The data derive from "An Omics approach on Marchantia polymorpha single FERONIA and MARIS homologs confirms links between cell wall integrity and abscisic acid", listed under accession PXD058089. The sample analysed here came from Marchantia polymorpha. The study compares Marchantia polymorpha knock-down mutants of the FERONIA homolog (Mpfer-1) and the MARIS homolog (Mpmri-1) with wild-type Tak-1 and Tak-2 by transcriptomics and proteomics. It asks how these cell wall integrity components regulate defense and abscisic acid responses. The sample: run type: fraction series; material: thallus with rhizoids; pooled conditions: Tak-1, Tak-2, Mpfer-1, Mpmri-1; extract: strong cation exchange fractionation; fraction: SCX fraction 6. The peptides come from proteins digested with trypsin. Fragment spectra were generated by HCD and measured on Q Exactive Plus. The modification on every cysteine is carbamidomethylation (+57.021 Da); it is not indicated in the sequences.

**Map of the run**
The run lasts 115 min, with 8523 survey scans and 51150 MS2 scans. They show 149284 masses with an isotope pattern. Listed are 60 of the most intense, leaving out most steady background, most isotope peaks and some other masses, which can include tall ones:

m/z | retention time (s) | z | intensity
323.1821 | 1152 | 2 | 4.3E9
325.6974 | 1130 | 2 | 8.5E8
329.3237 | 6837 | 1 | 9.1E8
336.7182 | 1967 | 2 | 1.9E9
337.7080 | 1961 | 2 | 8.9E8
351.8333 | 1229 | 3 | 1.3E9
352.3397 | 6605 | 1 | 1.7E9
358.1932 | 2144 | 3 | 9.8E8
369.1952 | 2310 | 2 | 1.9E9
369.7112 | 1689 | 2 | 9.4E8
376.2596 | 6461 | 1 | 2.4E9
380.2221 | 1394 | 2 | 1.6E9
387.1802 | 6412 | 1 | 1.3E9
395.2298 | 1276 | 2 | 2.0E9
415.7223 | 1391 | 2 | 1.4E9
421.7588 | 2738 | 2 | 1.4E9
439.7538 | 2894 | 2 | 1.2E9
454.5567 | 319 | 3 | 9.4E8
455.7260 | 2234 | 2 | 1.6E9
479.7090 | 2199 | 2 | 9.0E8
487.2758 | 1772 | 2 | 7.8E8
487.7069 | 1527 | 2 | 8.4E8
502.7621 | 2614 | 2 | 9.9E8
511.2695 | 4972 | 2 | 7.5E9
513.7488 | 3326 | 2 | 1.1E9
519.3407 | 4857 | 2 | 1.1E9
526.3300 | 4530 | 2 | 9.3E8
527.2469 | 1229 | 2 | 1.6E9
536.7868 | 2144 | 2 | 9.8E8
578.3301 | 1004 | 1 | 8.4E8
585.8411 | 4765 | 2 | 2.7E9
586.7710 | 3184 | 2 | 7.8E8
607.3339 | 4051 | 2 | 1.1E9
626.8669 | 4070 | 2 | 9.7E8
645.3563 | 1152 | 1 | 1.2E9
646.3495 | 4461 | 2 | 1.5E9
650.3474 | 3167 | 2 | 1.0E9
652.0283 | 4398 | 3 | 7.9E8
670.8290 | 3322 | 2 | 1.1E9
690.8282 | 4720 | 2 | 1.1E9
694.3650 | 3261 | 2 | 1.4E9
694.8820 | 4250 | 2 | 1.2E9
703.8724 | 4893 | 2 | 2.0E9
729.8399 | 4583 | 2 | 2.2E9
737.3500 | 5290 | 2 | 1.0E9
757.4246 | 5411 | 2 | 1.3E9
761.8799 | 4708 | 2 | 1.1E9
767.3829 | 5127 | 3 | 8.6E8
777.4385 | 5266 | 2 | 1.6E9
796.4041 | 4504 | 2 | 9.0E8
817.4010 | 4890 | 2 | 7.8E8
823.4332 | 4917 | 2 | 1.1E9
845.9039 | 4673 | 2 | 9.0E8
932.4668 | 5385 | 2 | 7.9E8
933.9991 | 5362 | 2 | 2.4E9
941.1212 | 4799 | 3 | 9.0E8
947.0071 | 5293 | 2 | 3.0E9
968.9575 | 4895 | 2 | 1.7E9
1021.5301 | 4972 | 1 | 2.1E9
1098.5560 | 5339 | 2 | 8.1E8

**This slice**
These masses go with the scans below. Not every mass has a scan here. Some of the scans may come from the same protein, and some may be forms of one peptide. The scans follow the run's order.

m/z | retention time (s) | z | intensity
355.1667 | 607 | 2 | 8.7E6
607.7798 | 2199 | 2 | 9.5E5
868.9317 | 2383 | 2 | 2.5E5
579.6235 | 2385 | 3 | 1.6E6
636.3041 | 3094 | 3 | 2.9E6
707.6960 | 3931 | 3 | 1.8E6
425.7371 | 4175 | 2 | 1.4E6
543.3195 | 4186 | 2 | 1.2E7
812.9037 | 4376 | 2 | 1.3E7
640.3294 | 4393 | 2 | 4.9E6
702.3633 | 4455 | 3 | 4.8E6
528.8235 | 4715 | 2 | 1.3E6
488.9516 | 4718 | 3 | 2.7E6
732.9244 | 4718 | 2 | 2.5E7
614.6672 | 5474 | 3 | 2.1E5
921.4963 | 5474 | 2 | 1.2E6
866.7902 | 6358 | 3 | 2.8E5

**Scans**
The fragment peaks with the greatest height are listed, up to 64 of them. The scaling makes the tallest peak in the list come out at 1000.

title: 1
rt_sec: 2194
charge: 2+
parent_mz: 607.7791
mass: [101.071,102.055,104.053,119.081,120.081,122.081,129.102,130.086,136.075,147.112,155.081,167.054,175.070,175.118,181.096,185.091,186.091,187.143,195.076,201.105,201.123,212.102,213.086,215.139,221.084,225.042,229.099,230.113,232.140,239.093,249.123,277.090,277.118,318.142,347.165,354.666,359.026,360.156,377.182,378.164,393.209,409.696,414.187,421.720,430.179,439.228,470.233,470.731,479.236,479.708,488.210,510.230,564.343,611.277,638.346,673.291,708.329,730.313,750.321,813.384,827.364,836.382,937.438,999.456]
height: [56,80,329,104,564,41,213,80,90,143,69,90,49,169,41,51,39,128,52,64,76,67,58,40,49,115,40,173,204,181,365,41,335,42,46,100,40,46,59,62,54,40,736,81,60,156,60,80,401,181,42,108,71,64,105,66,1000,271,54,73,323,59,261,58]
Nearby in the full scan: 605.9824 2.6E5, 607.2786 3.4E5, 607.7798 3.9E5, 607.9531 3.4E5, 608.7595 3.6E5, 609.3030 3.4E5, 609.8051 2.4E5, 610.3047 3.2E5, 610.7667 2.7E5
Annotation:
| m/z | ion |
|---|---|
| 101.071 | immonium Q |
| 102.055 | immonium E |
| 120.081 | immonium F |
| 136.075 | immonium Y |
| 175.118 | y1 |
| 249.123 | a2 |
| 277.118 | b2 |
| 354.666 | y6^2+ |
| 360.156 | b3-18 |
| 378.164 | b3 |
| 409.696 | y7-18^2+ |
| 439.228 | y3 |
| 488.210 | b4-18 |
| 611.277 | y5 |
| 708.329 | y6 |
| 836.382 | y7 |
| 937.438 | y8 |
Call: FETQPGDTYR isolated at M+1
Match confidence: 0.99
From: Uncharacterized protein (Mp_1g04870, A0AAF6ALK9)

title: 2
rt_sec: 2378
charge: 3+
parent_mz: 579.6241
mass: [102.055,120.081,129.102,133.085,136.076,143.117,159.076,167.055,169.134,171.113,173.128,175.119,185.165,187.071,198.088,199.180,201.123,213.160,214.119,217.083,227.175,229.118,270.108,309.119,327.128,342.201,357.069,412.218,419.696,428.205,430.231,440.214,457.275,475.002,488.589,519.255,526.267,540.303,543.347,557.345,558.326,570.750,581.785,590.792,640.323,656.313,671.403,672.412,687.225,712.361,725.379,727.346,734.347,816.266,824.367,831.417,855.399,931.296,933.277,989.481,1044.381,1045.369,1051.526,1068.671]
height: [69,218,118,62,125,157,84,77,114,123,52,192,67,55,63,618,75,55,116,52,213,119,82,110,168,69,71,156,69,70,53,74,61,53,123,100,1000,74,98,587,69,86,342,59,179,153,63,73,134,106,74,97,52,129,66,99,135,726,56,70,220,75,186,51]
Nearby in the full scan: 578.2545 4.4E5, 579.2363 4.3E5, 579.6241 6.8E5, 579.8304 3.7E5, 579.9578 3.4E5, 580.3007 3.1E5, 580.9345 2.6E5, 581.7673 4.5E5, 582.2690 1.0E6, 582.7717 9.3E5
Annotation:
| m/z | ion |
|---|---|
| 102.055 | a1 |
| 159.076 | a2 |
| 175.119 | y1 |
| 187.071 | b2 |
| 270.108 | b3-18 |
| 327.128 | b4-18 |
| 342.201 | int(IVE) |
| 419.696 | y8-17^2+ |
| 428.205 | y8^2+ |
| 440.214 | b5-18 |
| 519.255 | y5 |
| 526.267 | y10^2+ |
| 581.785 | y11-18^2+ |
| 590.792 | y11^2+ |
| 640.323 | y12^2+ |
| 656.313 | y6 |
| 725.379 | y14^2+ |
| 727.346 | y7 |
| 855.399 | y8 |
| 1051.526 | y10 |
Call: EGTGIVEPVQAHGTGER
Match confidence: 0.99
From: Uncharacterized protein (Mp_1g04870, A0AAF6ALK9)

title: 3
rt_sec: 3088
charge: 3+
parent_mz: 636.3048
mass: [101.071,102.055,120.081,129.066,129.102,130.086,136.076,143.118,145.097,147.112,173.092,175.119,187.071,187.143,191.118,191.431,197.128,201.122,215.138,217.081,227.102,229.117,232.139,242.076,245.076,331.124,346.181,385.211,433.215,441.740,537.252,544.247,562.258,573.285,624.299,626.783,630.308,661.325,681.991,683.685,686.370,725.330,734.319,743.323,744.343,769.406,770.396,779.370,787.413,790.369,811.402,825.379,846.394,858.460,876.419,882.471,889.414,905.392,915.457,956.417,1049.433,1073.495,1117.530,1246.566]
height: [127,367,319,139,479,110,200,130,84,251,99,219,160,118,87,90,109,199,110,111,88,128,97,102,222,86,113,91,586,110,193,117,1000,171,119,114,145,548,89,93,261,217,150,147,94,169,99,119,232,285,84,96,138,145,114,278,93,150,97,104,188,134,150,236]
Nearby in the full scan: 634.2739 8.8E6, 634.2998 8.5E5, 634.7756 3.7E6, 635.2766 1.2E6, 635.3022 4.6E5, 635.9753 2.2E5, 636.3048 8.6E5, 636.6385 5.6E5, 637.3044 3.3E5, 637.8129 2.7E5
Annotation:
| m/z | ion |
|---|---|
| 101.071 | int(AG-28) |
| 102.055 | immonium E |
| 129.066 | int(AG) |
| 145.097 | int(TA-28) |
| 173.092 | int(TA) |
| 175.119 | y1 |
| 187.143 | int(IT-28) |
| 197.128 | int(IT-18) |
| 201.122 | int(SL) |
| 215.138 | int(IT) |
| 217.081 | int(ES) |
| 229.117 | int(DI) |
| 232.139 | y2 |
| 245.076 | int(ED) |
| 331.124 | int(ESN) |
| 346.181 | y3 |
| 385.211 | b7-18^2+ |
| 433.215 | y4 |
| 544.247 | y5-18 |
| 562.258 | y5 |
| 573.285 | b5 |
| 630.308 | p-18^3+ |
| 661.325 | y6 |
| 686.370 | b6 |
| 725.330 | y14^2+ |
| 769.406 | b7-18 |
| 770.396 | b7-17 |
| 787.413 | b7 |
| 790.369 | y7 |
| 846.394 | y16^2+ |
| 858.460 | b8 |
| 905.392 | y8 |
| 1049.433 | y10 |
| 1117.530 | b11 |
| 1246.566 | b12 |
Call: KSLEDITAGSDEVESNGR
Match confidence: 0.99
From: AAA+ ATPase domain-containing protein (AXG93_4201s1410, A0A176WAZ9)

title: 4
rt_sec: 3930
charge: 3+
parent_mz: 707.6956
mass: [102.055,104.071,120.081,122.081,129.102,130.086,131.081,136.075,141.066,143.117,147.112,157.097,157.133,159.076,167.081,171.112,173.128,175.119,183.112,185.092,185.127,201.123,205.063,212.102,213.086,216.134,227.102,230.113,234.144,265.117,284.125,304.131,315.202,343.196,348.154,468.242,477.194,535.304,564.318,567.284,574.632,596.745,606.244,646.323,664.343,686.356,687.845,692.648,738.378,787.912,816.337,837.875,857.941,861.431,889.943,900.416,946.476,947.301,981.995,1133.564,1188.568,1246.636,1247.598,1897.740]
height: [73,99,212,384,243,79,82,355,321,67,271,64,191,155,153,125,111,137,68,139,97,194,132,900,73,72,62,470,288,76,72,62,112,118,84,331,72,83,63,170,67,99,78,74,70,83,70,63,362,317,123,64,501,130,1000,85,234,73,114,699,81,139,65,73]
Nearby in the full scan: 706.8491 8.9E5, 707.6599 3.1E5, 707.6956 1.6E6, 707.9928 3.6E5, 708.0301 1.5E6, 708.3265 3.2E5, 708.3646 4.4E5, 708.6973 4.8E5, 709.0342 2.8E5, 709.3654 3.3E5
Annotation:
| m/z | ion |
|---|---|
| 102.055 | immonium E |
| 129.102 | y1-18 |
| 130.086 | y1-17 |
| 131.081 | a2 |
| 141.066 | b2-18 |
| 143.117 | int(LG-28) |
| 147.112 | y1 |
| 157.133 | int(AL-28) |
| 159.076 | b2 |
| 171.112 | int(LG) |
| 173.128 | int(VT-28) |
| 183.112 | int(VT-18) |
| 185.127 | int(AL) |
| 201.123 | int(VT) |
| 205.063 | int(GM(+15.99)) |
| 212.102 | b3-18 |
| 216.134 | y2-18 |
| 227.102 | int(PE) |
| 230.113 | b3 |
| 234.144 | y2 |
| 304.131 | int(GM(+15.99)V) |
| 315.202 | a4 |
| 343.196 | b4 |
| 468.242 | int(QLPE) |
| 535.304 | y5 |
| 567.284 | y10^2+ |
| 646.323 | b7 |
| 664.343 | y6 |
| 686.356 | p-64^3+ |
| 738.378 | y13^2+ |
| 787.912 | y14^2+ |
| 857.941 | y16-64^2+ |
| 861.431 | y15^2+ |
| 889.943 | y16^2+ |
| 946.476 | y17^2+ |
| 981.995 | y18^2+ |
| 1133.564 | y10 |
| 1246.636 | y11 |
Call: GTALGM(+15.99)VTQLPEKDETSISK
Match confidence: 0.99
From: AAA+ ATPase domain-containing protein (AXG93_4201s1410, A0A176WAZ9)

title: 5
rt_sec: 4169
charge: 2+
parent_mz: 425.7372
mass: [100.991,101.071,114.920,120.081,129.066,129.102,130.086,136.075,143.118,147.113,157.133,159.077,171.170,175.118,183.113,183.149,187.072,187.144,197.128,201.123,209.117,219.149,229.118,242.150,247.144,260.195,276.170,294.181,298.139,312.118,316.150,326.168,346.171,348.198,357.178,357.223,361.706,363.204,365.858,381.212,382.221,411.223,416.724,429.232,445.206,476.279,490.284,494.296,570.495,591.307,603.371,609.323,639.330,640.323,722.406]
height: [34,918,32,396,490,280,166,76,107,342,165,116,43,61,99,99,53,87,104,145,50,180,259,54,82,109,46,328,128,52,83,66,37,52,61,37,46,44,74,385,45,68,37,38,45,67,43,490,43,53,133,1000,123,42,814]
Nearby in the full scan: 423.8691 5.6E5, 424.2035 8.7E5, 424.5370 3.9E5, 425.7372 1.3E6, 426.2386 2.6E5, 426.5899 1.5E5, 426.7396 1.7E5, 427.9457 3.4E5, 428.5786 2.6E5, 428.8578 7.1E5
Annotation:
| m/z | ion |
|---|---|
| 101.071 | a2 |
| 120.081 | immonium F |
| 129.066 | b2 |
| 129.102 | y1-18 |
| 130.086 | y1-17 |
| 147.113 | y1 |
| 183.113 | int(LS-18) |
| 201.123 | int(LS) |
| 229.118 | int(LD) |
| 242.150 | b3 |
| 276.170 | y2-18 |
| 294.181 | y2 |
| 298.139 | int(DLS-18) |
| 316.150 | int(DLS) |
| 357.178 | b4 |
| 361.706 | y6^2+ |
| 363.204 | y3-18 |
| 381.212 | y3 |
| 429.232 | int(LDLS) |
| 494.296 | y4 |
| 591.307 | y5-18 |
| 609.323 | y5 |
| 722.406 | y6 |
Call: GALDLSFK
Match confidence: 0.99
From: Aminotransferase class I/classII large domain-containing protein (AXG93_496s1190, A0A176VR21)

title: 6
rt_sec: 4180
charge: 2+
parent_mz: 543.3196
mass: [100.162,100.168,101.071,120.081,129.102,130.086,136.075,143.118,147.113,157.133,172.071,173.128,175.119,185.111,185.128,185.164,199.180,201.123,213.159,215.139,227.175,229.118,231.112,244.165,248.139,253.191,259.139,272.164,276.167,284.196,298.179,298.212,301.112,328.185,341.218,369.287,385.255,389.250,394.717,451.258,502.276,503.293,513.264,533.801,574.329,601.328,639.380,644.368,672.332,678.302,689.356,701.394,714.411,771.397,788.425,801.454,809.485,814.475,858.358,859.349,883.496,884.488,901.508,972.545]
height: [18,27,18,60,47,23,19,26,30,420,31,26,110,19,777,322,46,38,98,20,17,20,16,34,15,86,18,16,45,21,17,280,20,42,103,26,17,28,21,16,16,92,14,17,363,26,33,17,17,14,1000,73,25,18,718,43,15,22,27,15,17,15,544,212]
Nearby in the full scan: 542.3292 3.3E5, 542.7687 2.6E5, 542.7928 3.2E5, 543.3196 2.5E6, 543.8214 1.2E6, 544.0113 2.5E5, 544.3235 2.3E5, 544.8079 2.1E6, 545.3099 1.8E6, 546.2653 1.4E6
Annotation:
| m/z | ion |
|---|---|
| 157.133 | a2 |
| 175.119 | y1 |
| 185.128 | b2 |
| 185.164 | int(LV-28) |
| 213.159 | int(LV) |
| 215.139 | int(LT) |
| 259.139 | y2-17 |
| 276.167 | y2 |
| 284.196 | int(ALV) |
| 298.212 | b3 |
| 301.112 | int(DAN) |
| 328.185 | int(LVD) |
| 389.250 | y3 |
| 394.717 | y7^2+ |
| 451.258 | y8^2+ |
| 503.293 | y4 |
| 574.329 | y5 |
| 672.332 | y6-17 |
| 689.356 | y6 |
| 771.397 | y7-17 |
| 788.425 | y7 |
| 883.496 | y8-18 |
| 884.488 | y8-17 |
| 901.508 | y8 |
| 972.545 | y9 |
Call: LALVDANLTR
Match confidence: 0.99
From: Aminotransferase class I/classII large domain-containing protein (AXG93_496s1190, A0A176VR21)

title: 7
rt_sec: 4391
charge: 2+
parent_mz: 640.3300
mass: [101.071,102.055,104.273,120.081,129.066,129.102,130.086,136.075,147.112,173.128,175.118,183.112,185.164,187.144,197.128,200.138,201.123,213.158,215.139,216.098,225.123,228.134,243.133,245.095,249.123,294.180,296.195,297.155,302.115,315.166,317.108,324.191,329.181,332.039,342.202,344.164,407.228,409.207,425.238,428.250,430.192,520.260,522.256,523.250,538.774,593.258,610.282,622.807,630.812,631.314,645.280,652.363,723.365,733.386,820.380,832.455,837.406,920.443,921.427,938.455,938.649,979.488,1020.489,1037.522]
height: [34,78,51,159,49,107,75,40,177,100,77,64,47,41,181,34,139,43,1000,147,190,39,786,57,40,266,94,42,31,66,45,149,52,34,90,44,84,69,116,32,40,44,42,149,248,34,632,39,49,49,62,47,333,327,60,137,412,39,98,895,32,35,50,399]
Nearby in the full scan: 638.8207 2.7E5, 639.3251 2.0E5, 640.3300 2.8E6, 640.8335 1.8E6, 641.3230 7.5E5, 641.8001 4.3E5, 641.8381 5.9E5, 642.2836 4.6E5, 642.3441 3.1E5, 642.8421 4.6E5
Annotation:
| m/z | ion |
|---|---|
| 102.055 | a1 |
| 120.081 | immonium F |
| 129.102 | y1-18 |
| 130.086 | y1-17 |
| 147.112 | y1 |
| 173.128 | int(VT-28) |
| 183.112 | int(VT-18) |
| 185.164 | int(LV-28) |
| 200.138 | int(NI-28) |
| 201.123 | int(VT) |
| 213.158 | int(LV) |
| 215.139 | a2 |
| 216.098 | int(TN) |
| 225.123 | b2-18 |
| 228.134 | int(NI) |
| 243.133 | b2 |
| 294.180 | y2 |
| 297.155 | int(VTN-18) |
| 315.166 | int(VTN) |
| 317.108 | int(SND) |
| 324.191 | b3-18 |
| 329.181 | int(TNI) |
| 342.202 | b3 |
| 409.207 | y3 |
| 425.238 | b4-18 |
| 428.250 | int(LVTN) |
| 430.192 | int(ISND) |
| 523.250 | y4 |
| 593.258 | y5-17 |
| 610.282 | y5 |
| 652.363 | b6-18 |
| 723.365 | y6 |
| 820.380 | y7-17 |
| 837.406 | y7 |
| 920.443 | y8-18 |
| 921.427 | y8-17 |
| 938.455 | y8 |
| 1020.489 | y9-17 |
| 1037.522 | y9 |
Call: ELVTNISNDFK
Match confidence: 0.99
From: Aminotransferase class I/classII large domain-containing protein (AXG93_496s1190, A0A176VR21)

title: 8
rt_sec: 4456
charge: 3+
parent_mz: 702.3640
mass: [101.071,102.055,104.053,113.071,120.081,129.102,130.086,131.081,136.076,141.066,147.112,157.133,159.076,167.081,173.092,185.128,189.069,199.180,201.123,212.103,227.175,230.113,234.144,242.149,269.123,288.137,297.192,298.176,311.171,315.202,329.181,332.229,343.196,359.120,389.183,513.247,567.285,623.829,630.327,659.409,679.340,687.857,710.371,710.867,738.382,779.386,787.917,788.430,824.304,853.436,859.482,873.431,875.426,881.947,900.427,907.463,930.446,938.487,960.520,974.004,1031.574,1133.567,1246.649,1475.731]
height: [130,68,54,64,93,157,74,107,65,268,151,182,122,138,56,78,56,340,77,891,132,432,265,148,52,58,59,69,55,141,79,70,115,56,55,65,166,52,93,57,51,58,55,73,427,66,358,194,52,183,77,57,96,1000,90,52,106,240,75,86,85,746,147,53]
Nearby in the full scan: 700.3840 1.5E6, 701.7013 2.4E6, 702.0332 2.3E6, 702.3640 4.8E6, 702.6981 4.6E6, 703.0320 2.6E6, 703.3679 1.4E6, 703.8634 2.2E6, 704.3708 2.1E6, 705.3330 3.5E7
Against scan 4, the neutral mass is about 15.99 Da lighter. Recurring here: that scan's b4, y1, y2, y10, y10^2+, y11, y13^2+ and y14^2+. Shifted by that mass, divided by the ion's charge: that scan's b7 to 630.327, y15^2+ to 853.436, y16^2+ to 881.947, y17^2+ to 938.487, y18^2+ to 974.004.
Annotation:
| m/z | ion |
|---|---|
| 101.071 | immonium Q |
| 102.055 | immonium E |
| 104.053 | immonium M |
| 129.102 | y1-18 |
| 130.086 | y1-17 |
| 131.081 | a2 |
| 141.066 | b2-18 |
| 147.112 | y1 |
| 157.133 | int(AL-28) |
| 159.076 | b2 |
| 173.092 | int(TA) |
| 185.128 | int(AL) |
| 189.069 | int(GM) |
| 201.123 | int(VT) |
| 212.103 | b3-18 |
| 230.113 | b3 |
| 234.144 | y2 |
| 242.149 | int(QL) |
| 288.137 | int(GMV) |
| 311.171 | int(VTQ-18) |
| 315.202 | a4 |
| 329.181 | int(VTQ) |
| 343.196 | b4 |
| 389.183 | int(GMVT) |
| 513.247 | b6-18 |
| 567.285 | y10^2+ |
| 623.829 | y11^2+ |
| 630.327 | b7 |
| 679.340 | y12-17^2+ |
| 687.857 | y12^2+ |
| 738.382 | y13^2+ |
| 787.917 | y14^2+ |
| 853.436 | y15^2+ |
| 873.431 | y16-17^2+ |
| 881.947 | y16^2+ |
| 907.463 | y8 |
| 938.487 | y17^2+ |
| 974.004 | y18^2+ |
| 1133.567 | y10 |
| 1246.649 | y11 |
Call: GTALGMVTQLPEKDETSISK
Match confidence: 0.99
From: AAA+ ATPase domain-containing protein (AXG93_4201s1410, A0A176WAZ9)

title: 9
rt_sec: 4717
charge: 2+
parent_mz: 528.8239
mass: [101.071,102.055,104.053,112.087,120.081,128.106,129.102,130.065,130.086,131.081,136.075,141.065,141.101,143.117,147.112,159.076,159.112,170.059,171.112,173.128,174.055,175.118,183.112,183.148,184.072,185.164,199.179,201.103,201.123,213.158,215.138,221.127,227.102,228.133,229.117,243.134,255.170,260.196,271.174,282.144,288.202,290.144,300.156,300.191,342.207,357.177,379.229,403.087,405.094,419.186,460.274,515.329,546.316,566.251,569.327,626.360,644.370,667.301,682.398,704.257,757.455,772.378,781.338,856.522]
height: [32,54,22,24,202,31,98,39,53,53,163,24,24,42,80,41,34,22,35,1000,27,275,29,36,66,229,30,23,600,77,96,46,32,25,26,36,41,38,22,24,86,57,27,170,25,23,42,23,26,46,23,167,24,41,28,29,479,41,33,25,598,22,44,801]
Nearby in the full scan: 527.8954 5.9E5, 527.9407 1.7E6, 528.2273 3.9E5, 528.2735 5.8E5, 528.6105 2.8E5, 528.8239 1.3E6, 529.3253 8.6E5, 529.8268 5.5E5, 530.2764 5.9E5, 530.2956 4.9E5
Annotation:
| m/z | ion |
|---|---|
| 102.055 | immonium E |
| 112.087 | immonium R-17 |
| 173.128 | a2 |
| 175.118 | y1 |
| 183.112 | b2-18 |
| 185.164 | int(IV-28) |
| 201.123 | b2 |
| 213.158 | int(IV) |
| 215.138 | int(IE-28) |
| 228.133 | int(NI) |
| 243.134 | int(IE) |
| 271.174 | y2-17 |
| 288.202 | y2 |
| 300.191 | b3 |
| 357.177 | int(IEN) |
| 379.229 | y6^2+ |
| 515.329 | y4 |
| 626.360 | y5-18 |
| 644.370 | y5 |
| 757.455 | y6 |
| 856.522 | y7 |
Call: SIVIENIIR
Match confidence: 0.99
From: Aminotransferase class I/classII large domain-containing protein (AXG93_496s1190, A0A176VR21)

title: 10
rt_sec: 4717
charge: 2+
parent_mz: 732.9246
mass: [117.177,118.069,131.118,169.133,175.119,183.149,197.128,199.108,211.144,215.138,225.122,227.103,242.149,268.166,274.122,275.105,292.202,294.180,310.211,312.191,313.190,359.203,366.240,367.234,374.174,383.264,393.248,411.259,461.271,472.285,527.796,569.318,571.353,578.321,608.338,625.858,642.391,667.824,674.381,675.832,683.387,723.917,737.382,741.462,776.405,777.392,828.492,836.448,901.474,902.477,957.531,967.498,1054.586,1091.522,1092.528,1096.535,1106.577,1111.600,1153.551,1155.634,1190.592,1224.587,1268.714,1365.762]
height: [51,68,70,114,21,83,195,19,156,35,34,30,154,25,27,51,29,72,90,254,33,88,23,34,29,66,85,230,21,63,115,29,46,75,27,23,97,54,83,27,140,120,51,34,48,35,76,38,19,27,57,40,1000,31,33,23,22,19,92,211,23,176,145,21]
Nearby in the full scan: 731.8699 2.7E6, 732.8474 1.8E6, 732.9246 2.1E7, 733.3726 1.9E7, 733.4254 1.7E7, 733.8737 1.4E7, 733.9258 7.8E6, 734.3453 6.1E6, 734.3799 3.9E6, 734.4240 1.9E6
Annotation:
| m/z | ion |
|---|---|
| 169.133 | a2 |
| 175.119 | y1 |
| 183.149 | int(PL-28) |
| 197.128 | b2 |
| 199.108 | int(TP) |
| 211.144 | int(PL) |
| 215.138 | int(LT) |
| 227.103 | int(PE) |
| 292.202 | b3-18 |
| 294.180 | int(PLT-18) |
| 310.211 | b3 |
| 312.191 | int(PLT) |
| 359.203 | y3 |
| 383.264 | a4 |
| 393.248 | b4-18 |
| 411.259 | b4 |
| 472.285 | y4 |
| 527.796 | y10^2+ |
| 569.318 | y11-18^2+ |
| 571.353 | y5 |
| 578.321 | y11^2+ |
| 625.858 | y12-18^2+ |
| 642.391 | y6 |
| 674.381 | y13-18^2+ |
| 683.387 | y13^2+ |
| 723.917 | p-18^2+ |
| 741.462 | y7 |
| 828.492 | y8 |
| 957.531 | y9 |
| 1054.586 | y10 |
| 1155.634 | y11 |
| 1268.714 | y12 |
| 1365.762 | y13 |
Call: VPLTPESVAVLPSR
Match confidence: 0.99
From: Aminotransferase class I/classII large domain-containing protein (AXG93_496s1190, A0A176VR21)
Likely also present: IQAGEMVEFASGVK, 2+, precursor 733.37. Ions: b2 242.149, y5 461.271, y6 608.338, y7 737.382, y8 836.448, y10 1096.535, y11 1153.551, y12 1224.587

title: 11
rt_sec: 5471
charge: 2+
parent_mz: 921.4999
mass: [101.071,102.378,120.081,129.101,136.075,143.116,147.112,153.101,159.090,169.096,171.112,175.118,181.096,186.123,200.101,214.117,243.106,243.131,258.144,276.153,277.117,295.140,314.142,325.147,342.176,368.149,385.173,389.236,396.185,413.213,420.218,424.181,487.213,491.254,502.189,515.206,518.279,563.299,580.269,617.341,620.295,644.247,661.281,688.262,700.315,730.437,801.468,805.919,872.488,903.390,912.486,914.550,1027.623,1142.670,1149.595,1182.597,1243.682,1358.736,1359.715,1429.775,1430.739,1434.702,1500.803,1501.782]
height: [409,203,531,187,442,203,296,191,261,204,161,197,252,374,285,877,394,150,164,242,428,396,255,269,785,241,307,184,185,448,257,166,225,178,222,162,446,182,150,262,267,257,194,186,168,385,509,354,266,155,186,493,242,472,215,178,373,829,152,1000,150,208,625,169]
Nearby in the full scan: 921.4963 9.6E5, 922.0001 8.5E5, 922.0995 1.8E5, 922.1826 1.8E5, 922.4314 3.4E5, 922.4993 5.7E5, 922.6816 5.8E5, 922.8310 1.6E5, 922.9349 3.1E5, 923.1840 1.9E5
Annotation:
| m/z | ion |
|---|---|
| 101.071 | immonium Q |
| 129.101 | y1-18 |
| 147.112 | y1 |
| 186.123 | a2 |
| 200.101 | int(QA) |
| 214.117 | b2 |
| 243.106 | int(NQ) |
| 243.131 | int(EI) |
| 258.144 | y2-18 |
| 276.153 | y2 |
| 314.142 | int(NQA) |
| 325.147 | b3-17 |
| 342.176 | b3 |
| 389.236 | y3 |
| 396.185 | b4-17 |
| 413.213 | b4 |
| 518.279 | y4 |
| 617.341 | y5 |
| 700.315 | b7 |
| 730.437 | y6 |
| 801.468 | y7 |
| 805.919 | y15-18^2+ |
| 912.486 | p-18^2+ |
| 914.550 | y8 |
| 1027.623 | y9 |
| 1142.670 | y10 |
| 1358.736 | y12 |
| 1429.775 | y13 |
| 1500.803 | y14 |
Call: VNQAADTDILALVEIEK
Match confidence: 0.99
From: Aminotransferase class I/classII large domain-containing protein (AXG93_496s1190, A0A176VR21)

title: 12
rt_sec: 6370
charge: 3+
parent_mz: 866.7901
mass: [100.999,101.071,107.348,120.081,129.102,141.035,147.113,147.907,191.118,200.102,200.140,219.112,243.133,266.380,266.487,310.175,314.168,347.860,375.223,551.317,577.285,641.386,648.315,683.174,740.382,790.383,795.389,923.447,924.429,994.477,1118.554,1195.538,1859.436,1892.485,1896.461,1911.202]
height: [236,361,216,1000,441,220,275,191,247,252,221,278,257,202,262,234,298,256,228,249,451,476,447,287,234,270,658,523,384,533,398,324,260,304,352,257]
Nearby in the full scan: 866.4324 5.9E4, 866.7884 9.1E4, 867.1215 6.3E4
Annotation: none made
Call: no reliable match

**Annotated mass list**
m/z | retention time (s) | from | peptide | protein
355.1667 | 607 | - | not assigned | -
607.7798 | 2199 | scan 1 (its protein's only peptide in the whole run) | FETQPGDTYR isolated at M+1 | Uncharacterized protein (A0AAF6ALK9) (rests on one peptide)
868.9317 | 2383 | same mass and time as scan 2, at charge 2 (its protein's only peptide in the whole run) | EGTGIVEPVQAHGTGER | Uncharacterized protein (A0AAF6ALK9) (rests on one peptide)
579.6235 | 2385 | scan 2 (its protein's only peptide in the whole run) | EGTGIVEPVQAHGTGER | Uncharacterized protein (A0AAF6ALK9) (rests on one peptide)
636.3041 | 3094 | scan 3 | KSLEDITAGSDEVESNGR | AAA+ ATPase domain-containing protein (A0A176WAZ9)
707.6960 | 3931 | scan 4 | GTALGM(+15.99)VTQLPEKDETSISK | AAA+ ATPase domain-containing protein (A0A176WAZ9)
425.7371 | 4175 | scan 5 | GALDLSFK | Aminotransferase class I/classII large domain-containing protein (A0A176VR21)
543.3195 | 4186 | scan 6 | LALVDANLTR | Aminotransferase class I/classII large domain-containing protein (A0A176VR21)
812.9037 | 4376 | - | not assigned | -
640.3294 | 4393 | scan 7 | ELVTNISNDFK | Aminotransferase class I/classII large domain-containing protein (A0A176VR21)
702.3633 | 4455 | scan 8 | GTALGMVTQLPEKDETSISK | AAA+ ATPase domain-containing protein (A0A176WAZ9)
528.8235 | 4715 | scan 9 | SIVIENIIR | Aminotransferase class I/classII large domain-containing protein (A0A176VR21)
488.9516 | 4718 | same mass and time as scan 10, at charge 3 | VPLTPESVAVLPSR | Aminotransferase class I/classII large domain-containing protein (A0A176VR21)
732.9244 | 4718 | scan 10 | VPLTPESVAVLPSR | Aminotransferase class I/classII large domain-containing protein (A0A176VR21)
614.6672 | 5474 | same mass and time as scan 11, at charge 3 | VNQAADTDILALVEIEK | Aminotransferase class I/classII large domain-containing protein (A0A176VR21)
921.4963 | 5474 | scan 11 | VNQAADTDILALVEIEK | Aminotransferase class I/classII large domain-containing protein (A0A176VR21)
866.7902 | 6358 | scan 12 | not assigned | -

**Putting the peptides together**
- Scans 1 and 2: 2 peptides of Uncharacterized protein (Mp_1g04870, A0AAF6ALK9). These scans cover residues 1058-1074 and 1089-1098 of its 1113 residues.
- Scans 3, 4 and 8: 2 peptides of AAA+ ATPase domain-containing protein (AXG93_4201s1410, A0A176WAZ9). These scans cover residues 157-174 and 729-748 of its 888 residues.
- Scans 5, 6, 7, 9, 10 and 11: 6 peptides of Aminotransferase class I/classII large domain-containing protein (AXG93_496s1190, A0A176VR21). These scans cover residues 307-323, 389-396, 446-468, 474-483 and 808-818 of its 1081 residues.